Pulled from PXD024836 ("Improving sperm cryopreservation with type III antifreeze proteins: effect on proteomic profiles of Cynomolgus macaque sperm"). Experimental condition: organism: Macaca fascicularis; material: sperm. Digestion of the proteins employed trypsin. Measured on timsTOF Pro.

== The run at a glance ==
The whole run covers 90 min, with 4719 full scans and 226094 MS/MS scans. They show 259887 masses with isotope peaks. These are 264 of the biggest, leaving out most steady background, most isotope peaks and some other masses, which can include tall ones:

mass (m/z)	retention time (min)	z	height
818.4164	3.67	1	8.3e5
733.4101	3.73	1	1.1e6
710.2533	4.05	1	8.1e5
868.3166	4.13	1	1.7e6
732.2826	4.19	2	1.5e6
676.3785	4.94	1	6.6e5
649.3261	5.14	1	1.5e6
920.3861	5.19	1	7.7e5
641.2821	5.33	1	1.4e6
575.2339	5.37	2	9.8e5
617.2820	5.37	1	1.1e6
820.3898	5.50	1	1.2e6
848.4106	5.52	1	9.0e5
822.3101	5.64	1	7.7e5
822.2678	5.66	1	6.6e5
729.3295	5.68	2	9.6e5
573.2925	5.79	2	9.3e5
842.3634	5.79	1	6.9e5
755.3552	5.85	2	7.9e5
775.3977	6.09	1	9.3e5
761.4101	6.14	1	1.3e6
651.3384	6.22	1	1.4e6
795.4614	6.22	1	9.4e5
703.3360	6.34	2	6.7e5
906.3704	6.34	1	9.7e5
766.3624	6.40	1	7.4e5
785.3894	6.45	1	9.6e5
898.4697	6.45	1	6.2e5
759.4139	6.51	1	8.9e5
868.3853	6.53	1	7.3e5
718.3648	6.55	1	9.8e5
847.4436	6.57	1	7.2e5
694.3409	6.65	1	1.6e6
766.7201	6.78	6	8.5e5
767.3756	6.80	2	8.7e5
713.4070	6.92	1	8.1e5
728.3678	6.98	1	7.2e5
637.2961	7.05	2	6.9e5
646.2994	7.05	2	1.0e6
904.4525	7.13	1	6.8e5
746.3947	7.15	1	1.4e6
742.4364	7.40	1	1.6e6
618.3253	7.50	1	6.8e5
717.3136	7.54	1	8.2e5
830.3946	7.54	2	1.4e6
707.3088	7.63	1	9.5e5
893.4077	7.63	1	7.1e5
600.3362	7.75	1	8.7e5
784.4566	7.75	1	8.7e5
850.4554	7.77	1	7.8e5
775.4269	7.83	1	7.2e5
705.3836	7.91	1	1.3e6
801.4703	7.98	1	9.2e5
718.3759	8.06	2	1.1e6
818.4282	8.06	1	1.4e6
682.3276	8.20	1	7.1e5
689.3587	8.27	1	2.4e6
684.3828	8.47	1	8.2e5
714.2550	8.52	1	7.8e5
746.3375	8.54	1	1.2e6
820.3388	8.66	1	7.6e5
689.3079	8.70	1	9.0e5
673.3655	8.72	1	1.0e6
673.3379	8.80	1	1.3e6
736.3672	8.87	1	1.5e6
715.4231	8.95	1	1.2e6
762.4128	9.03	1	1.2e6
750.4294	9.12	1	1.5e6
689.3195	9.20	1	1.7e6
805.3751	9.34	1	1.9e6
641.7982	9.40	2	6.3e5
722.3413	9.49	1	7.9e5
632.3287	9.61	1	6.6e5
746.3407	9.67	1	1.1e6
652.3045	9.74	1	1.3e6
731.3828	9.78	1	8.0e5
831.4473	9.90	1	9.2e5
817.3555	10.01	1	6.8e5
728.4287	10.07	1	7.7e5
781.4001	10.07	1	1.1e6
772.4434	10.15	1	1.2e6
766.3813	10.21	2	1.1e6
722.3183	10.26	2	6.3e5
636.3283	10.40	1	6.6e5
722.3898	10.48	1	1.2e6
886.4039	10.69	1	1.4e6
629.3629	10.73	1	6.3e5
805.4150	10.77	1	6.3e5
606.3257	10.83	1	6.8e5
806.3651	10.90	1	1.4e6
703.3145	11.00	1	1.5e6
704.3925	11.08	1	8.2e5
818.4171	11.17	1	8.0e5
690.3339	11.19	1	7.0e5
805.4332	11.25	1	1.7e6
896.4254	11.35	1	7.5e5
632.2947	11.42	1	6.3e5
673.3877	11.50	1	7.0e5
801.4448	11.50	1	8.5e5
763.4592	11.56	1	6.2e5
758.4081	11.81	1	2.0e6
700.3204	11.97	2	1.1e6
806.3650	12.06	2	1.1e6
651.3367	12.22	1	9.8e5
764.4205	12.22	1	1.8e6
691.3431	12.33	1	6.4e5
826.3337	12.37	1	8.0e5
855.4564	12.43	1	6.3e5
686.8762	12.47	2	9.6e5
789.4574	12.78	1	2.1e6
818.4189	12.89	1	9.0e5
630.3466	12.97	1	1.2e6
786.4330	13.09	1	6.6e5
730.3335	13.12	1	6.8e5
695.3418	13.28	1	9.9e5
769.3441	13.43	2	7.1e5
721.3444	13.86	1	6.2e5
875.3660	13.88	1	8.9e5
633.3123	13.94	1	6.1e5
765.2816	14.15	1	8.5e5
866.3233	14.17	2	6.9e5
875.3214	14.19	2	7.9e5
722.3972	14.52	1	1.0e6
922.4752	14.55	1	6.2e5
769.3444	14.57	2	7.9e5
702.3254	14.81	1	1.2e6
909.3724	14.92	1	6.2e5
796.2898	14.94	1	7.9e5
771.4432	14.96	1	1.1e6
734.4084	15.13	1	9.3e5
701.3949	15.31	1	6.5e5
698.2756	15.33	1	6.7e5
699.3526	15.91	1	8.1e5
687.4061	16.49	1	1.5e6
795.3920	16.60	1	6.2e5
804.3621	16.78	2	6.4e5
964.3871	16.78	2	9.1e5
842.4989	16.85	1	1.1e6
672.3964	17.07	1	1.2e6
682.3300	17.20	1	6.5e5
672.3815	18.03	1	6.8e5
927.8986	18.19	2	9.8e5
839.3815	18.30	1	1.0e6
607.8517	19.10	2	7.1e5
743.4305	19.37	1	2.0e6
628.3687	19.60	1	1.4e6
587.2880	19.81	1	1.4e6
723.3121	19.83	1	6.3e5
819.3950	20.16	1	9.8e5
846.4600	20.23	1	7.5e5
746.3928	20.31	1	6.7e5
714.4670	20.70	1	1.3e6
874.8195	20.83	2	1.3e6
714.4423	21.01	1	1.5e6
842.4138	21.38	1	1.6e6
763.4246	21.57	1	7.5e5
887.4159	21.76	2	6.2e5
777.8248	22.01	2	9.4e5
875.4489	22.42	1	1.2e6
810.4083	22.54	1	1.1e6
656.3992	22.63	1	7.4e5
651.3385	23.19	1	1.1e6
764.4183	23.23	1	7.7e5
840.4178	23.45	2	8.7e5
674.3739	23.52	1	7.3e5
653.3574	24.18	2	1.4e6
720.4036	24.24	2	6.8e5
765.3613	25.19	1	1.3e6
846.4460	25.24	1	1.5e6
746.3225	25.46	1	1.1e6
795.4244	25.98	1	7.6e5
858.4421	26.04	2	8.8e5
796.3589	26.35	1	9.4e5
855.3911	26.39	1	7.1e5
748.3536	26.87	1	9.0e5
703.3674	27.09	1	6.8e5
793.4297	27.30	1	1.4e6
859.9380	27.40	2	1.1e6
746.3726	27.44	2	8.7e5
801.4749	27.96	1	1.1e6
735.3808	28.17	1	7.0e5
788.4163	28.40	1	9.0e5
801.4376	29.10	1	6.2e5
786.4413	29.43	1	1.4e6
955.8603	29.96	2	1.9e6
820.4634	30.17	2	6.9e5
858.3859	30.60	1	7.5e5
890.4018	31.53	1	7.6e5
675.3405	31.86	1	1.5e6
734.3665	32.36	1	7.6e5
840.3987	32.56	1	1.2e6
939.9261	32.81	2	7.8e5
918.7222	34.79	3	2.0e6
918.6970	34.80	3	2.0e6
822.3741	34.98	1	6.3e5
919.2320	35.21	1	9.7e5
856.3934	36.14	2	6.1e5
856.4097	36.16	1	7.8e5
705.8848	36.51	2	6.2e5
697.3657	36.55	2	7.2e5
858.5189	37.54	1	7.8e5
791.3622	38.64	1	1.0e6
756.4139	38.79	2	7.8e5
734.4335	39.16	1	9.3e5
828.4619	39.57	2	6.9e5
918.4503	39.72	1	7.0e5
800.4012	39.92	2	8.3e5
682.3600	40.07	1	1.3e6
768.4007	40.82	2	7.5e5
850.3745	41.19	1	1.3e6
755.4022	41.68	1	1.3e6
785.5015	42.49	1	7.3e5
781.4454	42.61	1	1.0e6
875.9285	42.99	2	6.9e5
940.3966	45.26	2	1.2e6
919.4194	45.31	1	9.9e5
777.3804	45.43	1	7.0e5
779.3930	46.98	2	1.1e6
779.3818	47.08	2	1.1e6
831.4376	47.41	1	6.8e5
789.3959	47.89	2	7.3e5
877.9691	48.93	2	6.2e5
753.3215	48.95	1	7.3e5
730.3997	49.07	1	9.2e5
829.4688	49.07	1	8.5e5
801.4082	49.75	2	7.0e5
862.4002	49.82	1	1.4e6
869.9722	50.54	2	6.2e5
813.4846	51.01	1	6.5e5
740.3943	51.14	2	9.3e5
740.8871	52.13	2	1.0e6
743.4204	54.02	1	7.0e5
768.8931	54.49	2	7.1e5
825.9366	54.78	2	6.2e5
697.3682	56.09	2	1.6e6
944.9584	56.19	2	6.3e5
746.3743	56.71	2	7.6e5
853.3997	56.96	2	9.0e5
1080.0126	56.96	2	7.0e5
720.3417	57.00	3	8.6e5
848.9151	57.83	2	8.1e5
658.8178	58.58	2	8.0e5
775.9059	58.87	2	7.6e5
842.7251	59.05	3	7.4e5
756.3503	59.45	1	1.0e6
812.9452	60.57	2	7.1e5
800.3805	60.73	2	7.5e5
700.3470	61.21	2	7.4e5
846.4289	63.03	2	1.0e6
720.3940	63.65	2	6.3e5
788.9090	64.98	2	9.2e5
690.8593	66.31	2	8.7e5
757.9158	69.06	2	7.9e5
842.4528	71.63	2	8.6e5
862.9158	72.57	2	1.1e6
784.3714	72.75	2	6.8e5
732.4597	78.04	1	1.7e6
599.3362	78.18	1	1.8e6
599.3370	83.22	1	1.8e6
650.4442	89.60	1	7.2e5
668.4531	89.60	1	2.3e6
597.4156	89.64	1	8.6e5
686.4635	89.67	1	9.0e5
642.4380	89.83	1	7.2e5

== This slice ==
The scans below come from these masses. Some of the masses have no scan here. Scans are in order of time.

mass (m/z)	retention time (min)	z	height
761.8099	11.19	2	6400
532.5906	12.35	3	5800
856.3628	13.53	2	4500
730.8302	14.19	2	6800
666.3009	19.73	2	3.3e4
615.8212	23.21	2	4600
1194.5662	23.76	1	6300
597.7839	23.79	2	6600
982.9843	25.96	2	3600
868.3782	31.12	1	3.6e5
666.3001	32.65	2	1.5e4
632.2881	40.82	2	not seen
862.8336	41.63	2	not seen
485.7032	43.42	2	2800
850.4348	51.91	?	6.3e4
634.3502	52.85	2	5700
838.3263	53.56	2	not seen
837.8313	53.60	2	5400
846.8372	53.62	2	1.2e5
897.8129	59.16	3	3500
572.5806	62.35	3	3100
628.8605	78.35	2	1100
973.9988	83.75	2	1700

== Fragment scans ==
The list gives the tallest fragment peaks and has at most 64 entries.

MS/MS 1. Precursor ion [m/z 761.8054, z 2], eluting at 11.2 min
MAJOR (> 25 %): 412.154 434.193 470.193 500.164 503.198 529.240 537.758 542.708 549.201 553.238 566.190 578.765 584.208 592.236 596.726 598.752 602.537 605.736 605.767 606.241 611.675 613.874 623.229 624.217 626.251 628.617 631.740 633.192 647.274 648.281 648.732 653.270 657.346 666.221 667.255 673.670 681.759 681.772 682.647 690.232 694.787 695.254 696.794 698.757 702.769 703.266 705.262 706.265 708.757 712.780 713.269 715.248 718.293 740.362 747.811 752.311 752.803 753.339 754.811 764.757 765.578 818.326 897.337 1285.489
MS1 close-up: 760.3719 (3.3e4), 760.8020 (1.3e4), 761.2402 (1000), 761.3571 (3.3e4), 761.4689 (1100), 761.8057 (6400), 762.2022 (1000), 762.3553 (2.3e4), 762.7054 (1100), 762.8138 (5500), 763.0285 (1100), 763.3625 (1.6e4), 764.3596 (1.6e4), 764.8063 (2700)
What each peak is: no ion series assigned
Match: unidentified

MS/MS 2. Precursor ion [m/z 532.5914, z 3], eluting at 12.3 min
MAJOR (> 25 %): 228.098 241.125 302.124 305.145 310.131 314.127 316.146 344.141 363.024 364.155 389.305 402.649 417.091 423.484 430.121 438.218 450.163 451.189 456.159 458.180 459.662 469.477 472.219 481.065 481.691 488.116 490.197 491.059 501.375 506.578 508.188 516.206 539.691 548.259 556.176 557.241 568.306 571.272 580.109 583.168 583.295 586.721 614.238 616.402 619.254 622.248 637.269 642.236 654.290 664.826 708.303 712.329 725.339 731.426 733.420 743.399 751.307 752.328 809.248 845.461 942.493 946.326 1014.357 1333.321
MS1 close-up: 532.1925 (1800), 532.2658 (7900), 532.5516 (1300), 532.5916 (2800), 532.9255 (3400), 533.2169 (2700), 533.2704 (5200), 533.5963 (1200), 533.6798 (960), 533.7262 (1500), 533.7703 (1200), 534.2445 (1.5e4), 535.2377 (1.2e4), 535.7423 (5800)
What each peak is:
501.375: y4+
616.402: y5+
731.426: y6+
845.461: y7+
364.155: b3+
451.189: b4+
637.269: b5+
751.307: b6+
725.339: b12++
942.493: y8-NH3+
619.254: b5-H2O+
310.131: b5-H2O++
481.691: b8-H2O++
539.691: b9-NH3++
344.141: internal DDI
Match: HPESWNNDDILKK
Probability correct: 0.99

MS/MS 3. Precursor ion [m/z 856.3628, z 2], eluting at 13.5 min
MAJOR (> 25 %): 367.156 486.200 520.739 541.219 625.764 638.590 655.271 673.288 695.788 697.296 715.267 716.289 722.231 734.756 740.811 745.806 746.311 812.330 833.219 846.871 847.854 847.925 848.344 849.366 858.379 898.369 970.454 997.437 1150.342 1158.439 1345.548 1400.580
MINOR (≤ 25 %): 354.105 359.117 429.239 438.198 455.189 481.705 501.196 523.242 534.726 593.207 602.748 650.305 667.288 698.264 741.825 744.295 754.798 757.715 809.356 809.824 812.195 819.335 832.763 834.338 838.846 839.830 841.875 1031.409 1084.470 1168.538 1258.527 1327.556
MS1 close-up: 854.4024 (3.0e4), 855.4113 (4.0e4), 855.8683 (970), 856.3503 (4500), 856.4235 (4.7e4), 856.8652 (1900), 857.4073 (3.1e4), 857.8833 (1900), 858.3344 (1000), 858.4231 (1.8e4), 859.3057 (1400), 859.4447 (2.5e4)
What each peak is:
367.156: y3+
541.219: y5+
697.296: b6+
898.369: b9+
997.437: b10+
1084.470: b11+
1258.527: b13+
1345.548: b14+
673.288: b14++
1327.556: b14-H2O+
745.806: b15-H2O++
847.854: parent-NH3++
Match: TNWTGHGGSVSSSSYNA
Probability correct: 0.80

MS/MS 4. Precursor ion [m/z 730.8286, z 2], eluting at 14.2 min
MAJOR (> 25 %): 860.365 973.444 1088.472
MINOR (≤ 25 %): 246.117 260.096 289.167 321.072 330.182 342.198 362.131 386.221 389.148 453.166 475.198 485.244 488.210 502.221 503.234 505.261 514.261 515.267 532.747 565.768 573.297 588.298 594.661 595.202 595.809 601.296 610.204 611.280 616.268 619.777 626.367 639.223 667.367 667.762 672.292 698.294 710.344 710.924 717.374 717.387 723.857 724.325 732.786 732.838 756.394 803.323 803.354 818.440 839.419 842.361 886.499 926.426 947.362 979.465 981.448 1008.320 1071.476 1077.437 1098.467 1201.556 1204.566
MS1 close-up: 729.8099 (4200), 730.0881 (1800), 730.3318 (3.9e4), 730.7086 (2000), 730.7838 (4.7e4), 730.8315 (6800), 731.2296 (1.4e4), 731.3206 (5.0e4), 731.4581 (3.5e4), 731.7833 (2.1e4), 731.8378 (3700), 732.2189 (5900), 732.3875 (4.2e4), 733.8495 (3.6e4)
What each peak is:
514.261: y4+
803.354: y7+
860.365: y8+
973.444: y9+
1088.472: y10+
1201.556: y11+
488.210: b4+
601.296: b5+
698.294: y6-H2O+
672.292: y12-H2O++
842.361: b8-H2O+
573.297: a5+
342.198: internal IDL
389.148: internal C[Carbamidomethyl]ID
Match: VC[Carbamidomethyl]IDLGSDSEHTK
Probability correct: 0.99

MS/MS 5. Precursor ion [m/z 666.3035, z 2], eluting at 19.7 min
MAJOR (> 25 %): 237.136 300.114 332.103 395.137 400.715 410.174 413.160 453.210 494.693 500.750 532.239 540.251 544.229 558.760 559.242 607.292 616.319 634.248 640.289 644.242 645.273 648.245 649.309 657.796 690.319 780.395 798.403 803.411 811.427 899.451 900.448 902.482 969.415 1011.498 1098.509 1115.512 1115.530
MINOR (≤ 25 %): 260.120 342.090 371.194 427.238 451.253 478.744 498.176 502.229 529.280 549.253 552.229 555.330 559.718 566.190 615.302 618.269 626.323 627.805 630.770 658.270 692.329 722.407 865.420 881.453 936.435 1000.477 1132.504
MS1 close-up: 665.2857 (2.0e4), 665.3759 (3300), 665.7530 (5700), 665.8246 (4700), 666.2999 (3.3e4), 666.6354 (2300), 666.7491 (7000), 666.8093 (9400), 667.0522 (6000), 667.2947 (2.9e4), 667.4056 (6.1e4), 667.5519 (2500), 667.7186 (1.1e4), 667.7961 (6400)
What each peak is:
555.330: y5+
798.403: y7+
899.451: y8+
500.750: y9++
1115.530: y10+
332.103: b3+
780.395: y7-H2O+
881.453: y8-H2O+
1098.509: y10-NH3+
549.253: y10-H2O++
644.242: b6-H2O+
657.796: parent-NH3++
Match: SEDTTQDSLHAK
Probability correct: 0.65

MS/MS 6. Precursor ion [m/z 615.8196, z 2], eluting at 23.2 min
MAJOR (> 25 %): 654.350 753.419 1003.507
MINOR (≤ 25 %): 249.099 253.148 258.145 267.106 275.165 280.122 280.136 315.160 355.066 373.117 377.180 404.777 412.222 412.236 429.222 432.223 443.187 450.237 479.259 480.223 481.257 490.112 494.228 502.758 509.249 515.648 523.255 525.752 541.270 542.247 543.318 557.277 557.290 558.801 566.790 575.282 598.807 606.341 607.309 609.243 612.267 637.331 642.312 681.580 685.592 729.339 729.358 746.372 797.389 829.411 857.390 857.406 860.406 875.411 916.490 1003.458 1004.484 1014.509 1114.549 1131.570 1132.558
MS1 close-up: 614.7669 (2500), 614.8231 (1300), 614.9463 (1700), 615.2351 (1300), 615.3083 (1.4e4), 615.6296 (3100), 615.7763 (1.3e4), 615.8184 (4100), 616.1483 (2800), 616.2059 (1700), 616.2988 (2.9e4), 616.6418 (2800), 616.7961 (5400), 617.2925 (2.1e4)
What each peak is:
275.165: y2+
412.222: y3+
541.270: y4+
654.350: y5+
753.419: y6+
916.490: y7+
1003.507: y8+
1131.570: y9+
315.160: b3+
258.145: y2-NH3+
523.255: y4-H2O+
637.331: y5-NH3+
450.237: y7-NH3++
1114.549: y9-NH3+
557.290: y9-H2O++
607.309: parent-NH3++
479.259: internal VLEH
Match: VQSYVLEHQK
Probability correct: 0.99

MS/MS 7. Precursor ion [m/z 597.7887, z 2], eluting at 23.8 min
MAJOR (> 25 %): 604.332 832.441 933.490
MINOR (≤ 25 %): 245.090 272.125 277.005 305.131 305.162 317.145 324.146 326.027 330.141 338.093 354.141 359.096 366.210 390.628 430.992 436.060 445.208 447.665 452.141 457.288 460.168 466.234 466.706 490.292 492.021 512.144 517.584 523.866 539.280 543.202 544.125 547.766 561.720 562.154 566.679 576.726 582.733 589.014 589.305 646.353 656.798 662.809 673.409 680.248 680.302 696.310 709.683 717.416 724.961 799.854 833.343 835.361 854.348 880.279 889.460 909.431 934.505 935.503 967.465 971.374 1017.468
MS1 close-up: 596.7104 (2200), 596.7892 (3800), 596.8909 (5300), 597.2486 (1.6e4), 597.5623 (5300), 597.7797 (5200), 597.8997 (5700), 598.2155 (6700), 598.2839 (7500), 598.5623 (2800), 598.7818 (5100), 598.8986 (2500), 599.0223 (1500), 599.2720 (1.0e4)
What each peak is:
490.292: y4+
604.332: y5+
717.416: y6+
832.441: y7+
933.490: y8+
Match: TC[Carbamidomethyl]TDINTLTR
Probability correct: 0.99

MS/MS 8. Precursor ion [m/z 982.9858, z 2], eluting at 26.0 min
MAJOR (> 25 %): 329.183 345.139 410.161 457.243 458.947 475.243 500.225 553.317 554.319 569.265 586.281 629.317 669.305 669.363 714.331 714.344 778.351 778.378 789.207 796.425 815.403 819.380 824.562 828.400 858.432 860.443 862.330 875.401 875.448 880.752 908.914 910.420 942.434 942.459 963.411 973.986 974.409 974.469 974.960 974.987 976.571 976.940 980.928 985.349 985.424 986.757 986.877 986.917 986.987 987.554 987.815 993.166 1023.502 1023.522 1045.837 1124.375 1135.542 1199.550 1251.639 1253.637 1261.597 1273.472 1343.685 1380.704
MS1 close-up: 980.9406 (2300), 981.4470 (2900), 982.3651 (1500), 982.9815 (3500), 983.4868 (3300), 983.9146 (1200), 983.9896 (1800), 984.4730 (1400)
What each peak is:
553.317: y4+
1023.522: y8+
1251.639: y10+
875.448: y14++
329.183: b3+
457.243: b4+
586.281: b5+
714.344: b6+
942.459: b8+
1135.542: y9-NH3+
569.265: b5-NH3+
973.986: parent-H2O++
974.469: parent-NH3++
Match: SQLQEQVELDQNHLQR
Probability correct: 0.40

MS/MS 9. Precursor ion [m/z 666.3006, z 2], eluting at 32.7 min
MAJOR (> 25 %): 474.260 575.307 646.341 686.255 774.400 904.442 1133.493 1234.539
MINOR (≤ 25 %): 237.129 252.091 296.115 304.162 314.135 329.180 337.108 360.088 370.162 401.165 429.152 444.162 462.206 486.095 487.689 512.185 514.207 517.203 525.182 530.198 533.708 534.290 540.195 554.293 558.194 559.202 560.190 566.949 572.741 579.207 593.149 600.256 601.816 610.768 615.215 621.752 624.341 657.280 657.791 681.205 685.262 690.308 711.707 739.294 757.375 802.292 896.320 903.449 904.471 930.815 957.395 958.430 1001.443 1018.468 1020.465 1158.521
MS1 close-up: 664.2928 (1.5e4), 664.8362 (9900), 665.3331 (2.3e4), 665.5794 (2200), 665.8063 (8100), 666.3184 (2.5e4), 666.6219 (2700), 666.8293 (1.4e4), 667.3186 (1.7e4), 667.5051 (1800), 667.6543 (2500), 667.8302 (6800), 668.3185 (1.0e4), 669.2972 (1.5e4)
What each peak is:
304.162: y2+
474.260: y4+
575.307: y5+
646.341: y6+
774.400: y7+
903.449: y8+
1018.468: y9+
1133.493: y10+
1234.539: y11+
314.135: b3+
429.152: b4+
558.194: b5+
686.255: b6+
757.375: y7-NH3+
1001.443: y9-NH3+
657.791: parent-NH3++
Match: PTDDEQATGLER
Probability correct: 0.99

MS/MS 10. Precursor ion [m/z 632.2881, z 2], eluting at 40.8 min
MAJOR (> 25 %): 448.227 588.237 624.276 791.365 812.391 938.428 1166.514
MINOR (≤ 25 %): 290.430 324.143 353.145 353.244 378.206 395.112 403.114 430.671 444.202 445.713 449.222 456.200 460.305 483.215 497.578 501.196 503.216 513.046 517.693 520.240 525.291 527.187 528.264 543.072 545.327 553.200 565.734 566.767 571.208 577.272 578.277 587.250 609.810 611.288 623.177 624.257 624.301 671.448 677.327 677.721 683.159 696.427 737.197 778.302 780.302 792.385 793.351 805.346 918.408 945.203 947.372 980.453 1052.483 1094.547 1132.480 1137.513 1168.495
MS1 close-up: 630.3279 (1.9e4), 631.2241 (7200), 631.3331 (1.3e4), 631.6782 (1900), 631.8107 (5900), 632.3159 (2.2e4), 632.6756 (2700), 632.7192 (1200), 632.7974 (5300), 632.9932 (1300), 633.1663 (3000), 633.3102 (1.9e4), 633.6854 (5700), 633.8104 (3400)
What each peak is:
448.227: y4+
577.272: y5+
791.365: y7+
938.428: y8+
1052.483: y9+
1166.514: y10+
588.237: b5+
571.208: b5-NH3+
Match: PNNFDVEAAMR
Probability correct: 0.99

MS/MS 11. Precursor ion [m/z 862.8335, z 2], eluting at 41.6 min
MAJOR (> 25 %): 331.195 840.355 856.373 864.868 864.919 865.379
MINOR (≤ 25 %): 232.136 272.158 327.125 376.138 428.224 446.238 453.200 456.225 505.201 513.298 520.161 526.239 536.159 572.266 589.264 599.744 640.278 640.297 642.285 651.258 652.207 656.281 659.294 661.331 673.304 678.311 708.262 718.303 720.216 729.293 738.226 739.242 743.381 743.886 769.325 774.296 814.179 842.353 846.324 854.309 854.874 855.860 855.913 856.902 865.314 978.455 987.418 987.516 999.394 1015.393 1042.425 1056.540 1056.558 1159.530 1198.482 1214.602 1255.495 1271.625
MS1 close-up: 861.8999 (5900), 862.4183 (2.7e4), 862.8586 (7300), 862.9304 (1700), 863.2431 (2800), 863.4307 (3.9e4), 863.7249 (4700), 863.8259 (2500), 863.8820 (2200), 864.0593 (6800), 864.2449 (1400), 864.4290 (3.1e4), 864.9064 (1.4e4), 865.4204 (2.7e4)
What each peak is:
232.136: y2+
526.239: y4+
640.278: y5+
769.325: y6+
840.355: y7+
987.418: y8+
520.161: b5+
738.226: b6+
720.216: b6-H2O+
854.309: parent-NH3++
Match: AMDSDW[Dioxidation]FAENYMGR
Probability correct: 0.90

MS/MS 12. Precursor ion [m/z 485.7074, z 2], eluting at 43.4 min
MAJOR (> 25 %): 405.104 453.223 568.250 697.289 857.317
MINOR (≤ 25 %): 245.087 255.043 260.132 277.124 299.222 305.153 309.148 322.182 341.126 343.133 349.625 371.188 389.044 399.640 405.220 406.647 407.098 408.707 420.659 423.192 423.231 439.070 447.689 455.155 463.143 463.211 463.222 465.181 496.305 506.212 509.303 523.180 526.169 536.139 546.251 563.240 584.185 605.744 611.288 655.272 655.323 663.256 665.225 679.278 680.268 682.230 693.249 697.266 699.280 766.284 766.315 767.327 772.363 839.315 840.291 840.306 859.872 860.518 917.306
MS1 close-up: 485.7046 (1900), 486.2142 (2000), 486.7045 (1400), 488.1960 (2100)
What each peak is:
322.182: y2+
453.223: y3+
568.250: y4+
697.289: y5+
857.317: y6+
679.278: y5-H2O+
680.268: y5-NH3+
839.315: y6-H2O+
840.291: y6-NH3+
405.104: internal C[Carbamidomethyl]ED
523.180: internal EDMF
536.139: internal C[Carbamidomethyl]EDM
Match: LC[Carbamidomethyl]EDMFR
Probability correct: 0.99

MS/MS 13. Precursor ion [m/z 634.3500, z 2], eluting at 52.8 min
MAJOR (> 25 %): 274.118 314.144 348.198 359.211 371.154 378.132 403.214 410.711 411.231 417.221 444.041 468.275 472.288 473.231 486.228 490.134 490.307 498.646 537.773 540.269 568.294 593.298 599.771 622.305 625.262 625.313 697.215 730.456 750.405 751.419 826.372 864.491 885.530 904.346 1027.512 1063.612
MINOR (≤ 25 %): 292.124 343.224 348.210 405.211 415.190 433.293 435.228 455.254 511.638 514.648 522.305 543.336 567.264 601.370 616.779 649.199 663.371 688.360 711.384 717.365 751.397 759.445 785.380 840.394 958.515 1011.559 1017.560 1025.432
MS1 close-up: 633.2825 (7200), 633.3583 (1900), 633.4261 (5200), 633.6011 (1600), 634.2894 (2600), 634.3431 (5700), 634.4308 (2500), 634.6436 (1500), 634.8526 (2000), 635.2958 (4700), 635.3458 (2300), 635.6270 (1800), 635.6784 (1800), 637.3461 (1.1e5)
What each peak is:
403.214: y4+
540.269: y5+
750.405: y7+
1063.612: y10+
292.124: b3+
405.211: b4+
274.118: b3-H2O+
522.305: b10-H2O++
Match: FGSLLPIHPVTS
Probability correct: 0.99

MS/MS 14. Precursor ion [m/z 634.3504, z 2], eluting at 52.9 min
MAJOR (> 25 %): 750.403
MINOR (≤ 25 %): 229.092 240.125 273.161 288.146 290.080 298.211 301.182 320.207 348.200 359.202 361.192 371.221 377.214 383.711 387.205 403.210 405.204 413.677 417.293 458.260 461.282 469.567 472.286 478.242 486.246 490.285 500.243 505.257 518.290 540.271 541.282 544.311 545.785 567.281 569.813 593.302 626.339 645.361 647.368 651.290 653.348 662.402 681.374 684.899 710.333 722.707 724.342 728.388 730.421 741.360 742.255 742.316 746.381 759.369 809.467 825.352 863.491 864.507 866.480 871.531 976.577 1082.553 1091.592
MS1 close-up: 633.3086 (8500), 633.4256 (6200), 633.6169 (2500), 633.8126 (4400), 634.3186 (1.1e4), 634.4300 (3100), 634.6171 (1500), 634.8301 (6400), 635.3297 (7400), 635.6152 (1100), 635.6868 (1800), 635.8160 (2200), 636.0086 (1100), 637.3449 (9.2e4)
Same precursor as scan 13 and at about the same time. Shared peaks include scan 13's b4+, y4+, y5+ and y7+.
What each peak is:
403.210: y4+
540.271: y5+
653.348: y6+
750.403: y7+
863.491: y8+
976.577: y9+
405.204: b4+
518.290: b5+
387.205: b4-H2O+
377.214: a4+
348.200: internal PIH
371.221: internal GSLL
461.282: internal LPIH
645.361: internal PIHPVT
Match: FGSLLPIHPVTS
Probability correct: 0.90

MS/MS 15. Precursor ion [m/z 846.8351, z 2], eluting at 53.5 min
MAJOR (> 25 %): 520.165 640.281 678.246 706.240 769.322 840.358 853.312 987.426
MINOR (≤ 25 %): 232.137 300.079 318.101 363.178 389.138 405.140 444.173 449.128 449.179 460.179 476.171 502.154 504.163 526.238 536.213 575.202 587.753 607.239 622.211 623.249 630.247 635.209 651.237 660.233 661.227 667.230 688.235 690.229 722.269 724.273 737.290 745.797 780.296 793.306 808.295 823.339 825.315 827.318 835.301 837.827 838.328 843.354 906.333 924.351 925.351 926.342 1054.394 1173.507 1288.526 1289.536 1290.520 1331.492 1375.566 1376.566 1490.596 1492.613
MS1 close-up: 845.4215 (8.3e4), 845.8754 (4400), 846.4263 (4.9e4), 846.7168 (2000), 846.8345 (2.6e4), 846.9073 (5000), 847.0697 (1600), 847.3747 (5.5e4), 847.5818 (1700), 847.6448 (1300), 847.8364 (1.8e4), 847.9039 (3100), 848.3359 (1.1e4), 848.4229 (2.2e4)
Relative to scan 11, the neutral mass is about 32.00 Da lighter. Recurring here: that scan's b5+, y2+, y4+, y5+, y6+, y7+ and y8+. Shifted by that mass: scan 11's b6+ to 706.240.
What each peak is:
232.137: y2+
363.178: y3+
526.238: y4+
640.281: y5+
769.322: y6+
840.358: y7+
987.426: y8+
1173.507: y9+
1288.526: y10+
1375.566: y11+
1490.596: y12+
745.797: y12++
405.140: b4+
520.165: b5+
706.240: b6+
853.312: b7+
924.351: b8+
623.249: y5-NH3+
823.339: y7-NH3+
737.290: y12-NH3++
502.154: b5-H2O+
688.235: b6-H2O+
835.301: b7-H2O+
906.333: b8-H2O+
678.246: a6+
825.315: a7+
837.827: parent-H2O++
838.328: parent-NH3++
449.128: internal MDSD
449.179: internal DWF
536.213: internal SDWF
1289.536: y10+ 13C
Match: AMDSDWFAENYMGR
Probability correct: 0.99

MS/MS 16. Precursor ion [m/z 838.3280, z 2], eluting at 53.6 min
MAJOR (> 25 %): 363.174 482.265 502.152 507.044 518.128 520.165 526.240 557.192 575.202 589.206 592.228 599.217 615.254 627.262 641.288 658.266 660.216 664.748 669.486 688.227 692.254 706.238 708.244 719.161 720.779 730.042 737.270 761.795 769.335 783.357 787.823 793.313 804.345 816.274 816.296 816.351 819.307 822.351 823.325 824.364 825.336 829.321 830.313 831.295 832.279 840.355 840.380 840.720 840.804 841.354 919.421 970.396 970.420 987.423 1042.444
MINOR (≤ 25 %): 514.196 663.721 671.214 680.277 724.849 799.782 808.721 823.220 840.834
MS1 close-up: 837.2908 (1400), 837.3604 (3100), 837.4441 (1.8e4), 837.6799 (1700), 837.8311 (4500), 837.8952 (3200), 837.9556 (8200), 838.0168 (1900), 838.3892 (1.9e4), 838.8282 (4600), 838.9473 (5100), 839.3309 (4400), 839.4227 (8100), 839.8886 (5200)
What each peak is: no ion series assigned
Match: unassigned

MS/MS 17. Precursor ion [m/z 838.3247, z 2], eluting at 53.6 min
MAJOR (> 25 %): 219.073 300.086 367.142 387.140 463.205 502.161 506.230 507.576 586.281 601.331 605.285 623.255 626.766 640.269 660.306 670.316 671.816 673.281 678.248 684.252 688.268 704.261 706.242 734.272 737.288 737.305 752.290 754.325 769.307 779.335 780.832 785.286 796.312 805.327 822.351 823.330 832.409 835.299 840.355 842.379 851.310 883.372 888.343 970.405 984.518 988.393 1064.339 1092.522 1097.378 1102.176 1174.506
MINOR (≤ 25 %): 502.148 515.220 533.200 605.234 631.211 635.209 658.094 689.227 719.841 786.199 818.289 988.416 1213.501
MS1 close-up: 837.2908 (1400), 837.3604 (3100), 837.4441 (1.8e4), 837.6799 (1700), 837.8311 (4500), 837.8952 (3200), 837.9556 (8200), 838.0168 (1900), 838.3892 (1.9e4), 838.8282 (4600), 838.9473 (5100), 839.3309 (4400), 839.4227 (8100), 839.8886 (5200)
What each peak is:
623.255: y5+
752.290: y6+
823.330: y7+
970.405: y8+
737.288: y12++
706.242: b6+
734.272: y6-H2O+
805.327: y7-H2O+
387.140: b4-H2O+
502.161: b5-H2O+
835.299: b7-H2O+
678.248: a6+
Match: AMDSDWFAEN[Ammonia-loss]YMGR
Probability correct: 0.35

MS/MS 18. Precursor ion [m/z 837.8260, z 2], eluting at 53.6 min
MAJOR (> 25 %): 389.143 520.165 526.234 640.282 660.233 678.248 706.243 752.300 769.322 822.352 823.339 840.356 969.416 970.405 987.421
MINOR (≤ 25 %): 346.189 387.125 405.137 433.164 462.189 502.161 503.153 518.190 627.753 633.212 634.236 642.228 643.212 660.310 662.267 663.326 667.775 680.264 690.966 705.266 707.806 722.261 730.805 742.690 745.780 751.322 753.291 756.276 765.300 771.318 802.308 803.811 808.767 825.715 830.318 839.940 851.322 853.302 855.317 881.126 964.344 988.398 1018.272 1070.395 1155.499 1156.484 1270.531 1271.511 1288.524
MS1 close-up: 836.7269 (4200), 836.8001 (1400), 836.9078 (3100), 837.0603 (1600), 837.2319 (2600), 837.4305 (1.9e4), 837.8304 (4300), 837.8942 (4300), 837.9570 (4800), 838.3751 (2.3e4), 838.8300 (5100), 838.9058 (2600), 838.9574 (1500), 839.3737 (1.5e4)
What each peak is:
526.234: y4+
640.282: y5+
751.322: y6+
822.352: y7+
969.416: y8+
1155.499: y9+
1270.531: y10+
802.308: y13++
405.137: b4+
520.165: b5+
706.243: b6+
853.302: b7+
387.125: b4-H2O+
502.161: b5-H2O+
678.248: a6+
389.143: internal SDW
Match: AMDSDWFAE[Dehydrated]NYMGR
Probability correct: 0.45

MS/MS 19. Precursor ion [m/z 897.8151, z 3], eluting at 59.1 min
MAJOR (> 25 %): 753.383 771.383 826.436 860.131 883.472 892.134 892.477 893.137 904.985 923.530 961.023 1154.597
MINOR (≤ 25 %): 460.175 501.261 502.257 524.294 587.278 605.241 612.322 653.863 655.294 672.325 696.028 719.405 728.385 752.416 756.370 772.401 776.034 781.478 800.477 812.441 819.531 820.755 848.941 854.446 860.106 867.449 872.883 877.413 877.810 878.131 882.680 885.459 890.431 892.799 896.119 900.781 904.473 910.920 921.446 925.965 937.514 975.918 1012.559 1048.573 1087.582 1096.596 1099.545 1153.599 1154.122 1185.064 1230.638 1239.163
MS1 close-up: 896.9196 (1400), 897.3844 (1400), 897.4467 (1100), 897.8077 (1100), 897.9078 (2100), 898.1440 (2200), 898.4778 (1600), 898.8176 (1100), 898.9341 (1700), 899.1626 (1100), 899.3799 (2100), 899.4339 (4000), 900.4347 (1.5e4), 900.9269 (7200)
What each peak is:
800.477: y8+
653.863: y12++
904.473: y16++
961.023: y17++
1153.599: y21++
1239.163: y22++
826.436: y22+++
501.261: b4+
672.325: b6+
771.383: b7+
1048.573: y10-NH3+
524.294: y10-H2O++
1087.582: y20-NH3++
1230.638: y22-NH3++
655.294: b6-NH3+
753.383: b7-H2O+
867.449: b8-NH3+
892.134: parent-NH3+++
Match: LTK[Carbamyl]DGNVLLQEMQIQHPTASLIAK
Probability correct: 0.40

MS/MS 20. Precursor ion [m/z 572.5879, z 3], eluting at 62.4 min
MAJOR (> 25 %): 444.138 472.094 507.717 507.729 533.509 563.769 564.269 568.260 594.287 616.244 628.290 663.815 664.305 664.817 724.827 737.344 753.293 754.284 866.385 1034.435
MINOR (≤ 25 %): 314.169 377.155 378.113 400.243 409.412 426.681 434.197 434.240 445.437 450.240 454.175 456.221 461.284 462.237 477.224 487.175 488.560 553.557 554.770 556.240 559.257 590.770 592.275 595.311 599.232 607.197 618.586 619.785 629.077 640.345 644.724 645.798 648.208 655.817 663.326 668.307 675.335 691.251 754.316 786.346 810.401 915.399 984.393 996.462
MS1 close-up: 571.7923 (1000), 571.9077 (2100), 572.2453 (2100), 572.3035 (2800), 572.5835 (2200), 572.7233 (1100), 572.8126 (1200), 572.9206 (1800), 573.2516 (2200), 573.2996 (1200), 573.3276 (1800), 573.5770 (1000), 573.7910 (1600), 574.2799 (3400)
What each peak is:
456.221: y4+
616.244: y5+
753.293: y6+
377.155: y6++
866.385: y7+
563.769: y9++
628.290: y10++
663.815: y11++
737.344: y12++
554.770: y9-H2O++
619.785: y10-NH3++
314.169: internal AEL
Match: [Gln->pyro-Glu]-QMFAELFLHC[Carbamidomethyl]DHGK
Probability correct: 0.99

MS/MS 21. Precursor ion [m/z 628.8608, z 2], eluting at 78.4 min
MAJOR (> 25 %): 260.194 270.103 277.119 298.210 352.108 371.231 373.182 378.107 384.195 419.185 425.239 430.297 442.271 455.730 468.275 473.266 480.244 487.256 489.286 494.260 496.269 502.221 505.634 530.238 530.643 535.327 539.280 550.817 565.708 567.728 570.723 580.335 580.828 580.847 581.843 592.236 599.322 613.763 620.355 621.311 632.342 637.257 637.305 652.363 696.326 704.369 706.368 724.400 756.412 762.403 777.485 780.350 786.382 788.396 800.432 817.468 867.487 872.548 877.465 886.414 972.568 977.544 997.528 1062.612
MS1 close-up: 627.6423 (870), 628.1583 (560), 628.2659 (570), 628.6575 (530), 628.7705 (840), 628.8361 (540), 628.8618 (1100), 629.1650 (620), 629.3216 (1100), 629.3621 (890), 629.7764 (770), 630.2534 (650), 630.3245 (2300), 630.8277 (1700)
What each peak is:
260.194: y2+
430.297: y4+
777.485: y7+
1062.612: y10+
580.335: y11++
480.244: b5+
997.528: b10+
872.548: y8-H2O+
696.326: b7-H2O+
620.355: parent-NH3++
Match: PPGDLFSLIGLK
Probability correct: 0.60

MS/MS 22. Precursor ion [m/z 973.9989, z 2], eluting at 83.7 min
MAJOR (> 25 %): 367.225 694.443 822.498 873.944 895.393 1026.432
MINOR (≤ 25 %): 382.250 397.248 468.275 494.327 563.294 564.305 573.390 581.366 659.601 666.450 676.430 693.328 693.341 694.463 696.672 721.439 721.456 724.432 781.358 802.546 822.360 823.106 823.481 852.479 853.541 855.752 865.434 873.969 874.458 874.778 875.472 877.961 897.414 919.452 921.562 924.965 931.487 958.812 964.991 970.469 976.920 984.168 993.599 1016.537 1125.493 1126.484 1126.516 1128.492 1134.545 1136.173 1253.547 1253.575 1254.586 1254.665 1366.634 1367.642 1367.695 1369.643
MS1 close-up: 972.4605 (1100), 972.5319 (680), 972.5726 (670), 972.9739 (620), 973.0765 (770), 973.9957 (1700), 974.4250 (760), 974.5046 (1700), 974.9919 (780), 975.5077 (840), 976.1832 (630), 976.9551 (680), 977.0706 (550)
What each peak is:
693.341: y6+
895.393: y8+
1026.432: y9+
1125.493: y10+
1253.575: y11+
1366.634: y12+
873.944: y16++
397.248: b4+
468.275: b5+
581.366: b6+
694.443: b7+
822.498: b8+
921.562: b9+
1254.665: b12+
865.434: y16-NH3++
676.430: b7-H2O+
1367.695: b13-H2O+
666.450: a7+
964.991: parent-H2O++
494.327: internal PVALL
1254.586: y11+ 13C
1367.642: y12+ 13C
Match: VTPVALLQVMDSMGMINK
Probability correct: 0.99

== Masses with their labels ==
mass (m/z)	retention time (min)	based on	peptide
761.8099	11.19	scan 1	unassigned
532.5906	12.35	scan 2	HPESWNNDDILKK
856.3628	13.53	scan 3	TNWTGHGGSVSSSSYNA (uncertain)
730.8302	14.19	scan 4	VC[Carbamidomethyl]IDLGSDSEHTK
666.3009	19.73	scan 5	SEDTTQDSLHAK (uncertain)
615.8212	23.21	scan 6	VQSYVLEHQK
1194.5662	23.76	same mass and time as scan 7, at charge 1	TC[Carbamidomethyl]TDINTLTR
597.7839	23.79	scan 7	TC[Carbamidomethyl]TDINTLTR
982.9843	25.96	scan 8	SQLQEQVELDQNHLQR (only a guess)
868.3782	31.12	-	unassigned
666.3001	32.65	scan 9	PTDDEQATGLER
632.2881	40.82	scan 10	PNNFDVEAAMR
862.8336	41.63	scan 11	AMDSDW[Dioxidation]FAENYMGR
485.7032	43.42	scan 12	LC[Carbamidomethyl]EDMFR
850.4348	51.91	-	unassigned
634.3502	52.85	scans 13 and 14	FGSLLPIHPVTS
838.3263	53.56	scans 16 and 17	AMDSDWFAEN[Ammonia-loss]YMGR (only a guess)
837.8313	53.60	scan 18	AMDSDWFAE[Dehydrated]NYMGR (only a guess)
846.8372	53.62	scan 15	AMDSDWFAENYMGR
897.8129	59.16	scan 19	LTK[Carbamyl]DGNVLLQEMQIQHPTASLIAK (only a guess)
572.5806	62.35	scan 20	[Gln->pyro-Glu]-QMFAELFLHC[Carbamidomethyl]DHGK
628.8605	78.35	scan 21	PPGDLFSLIGLK (uncertain)
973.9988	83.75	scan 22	VTPVALLQVMDSMGMINK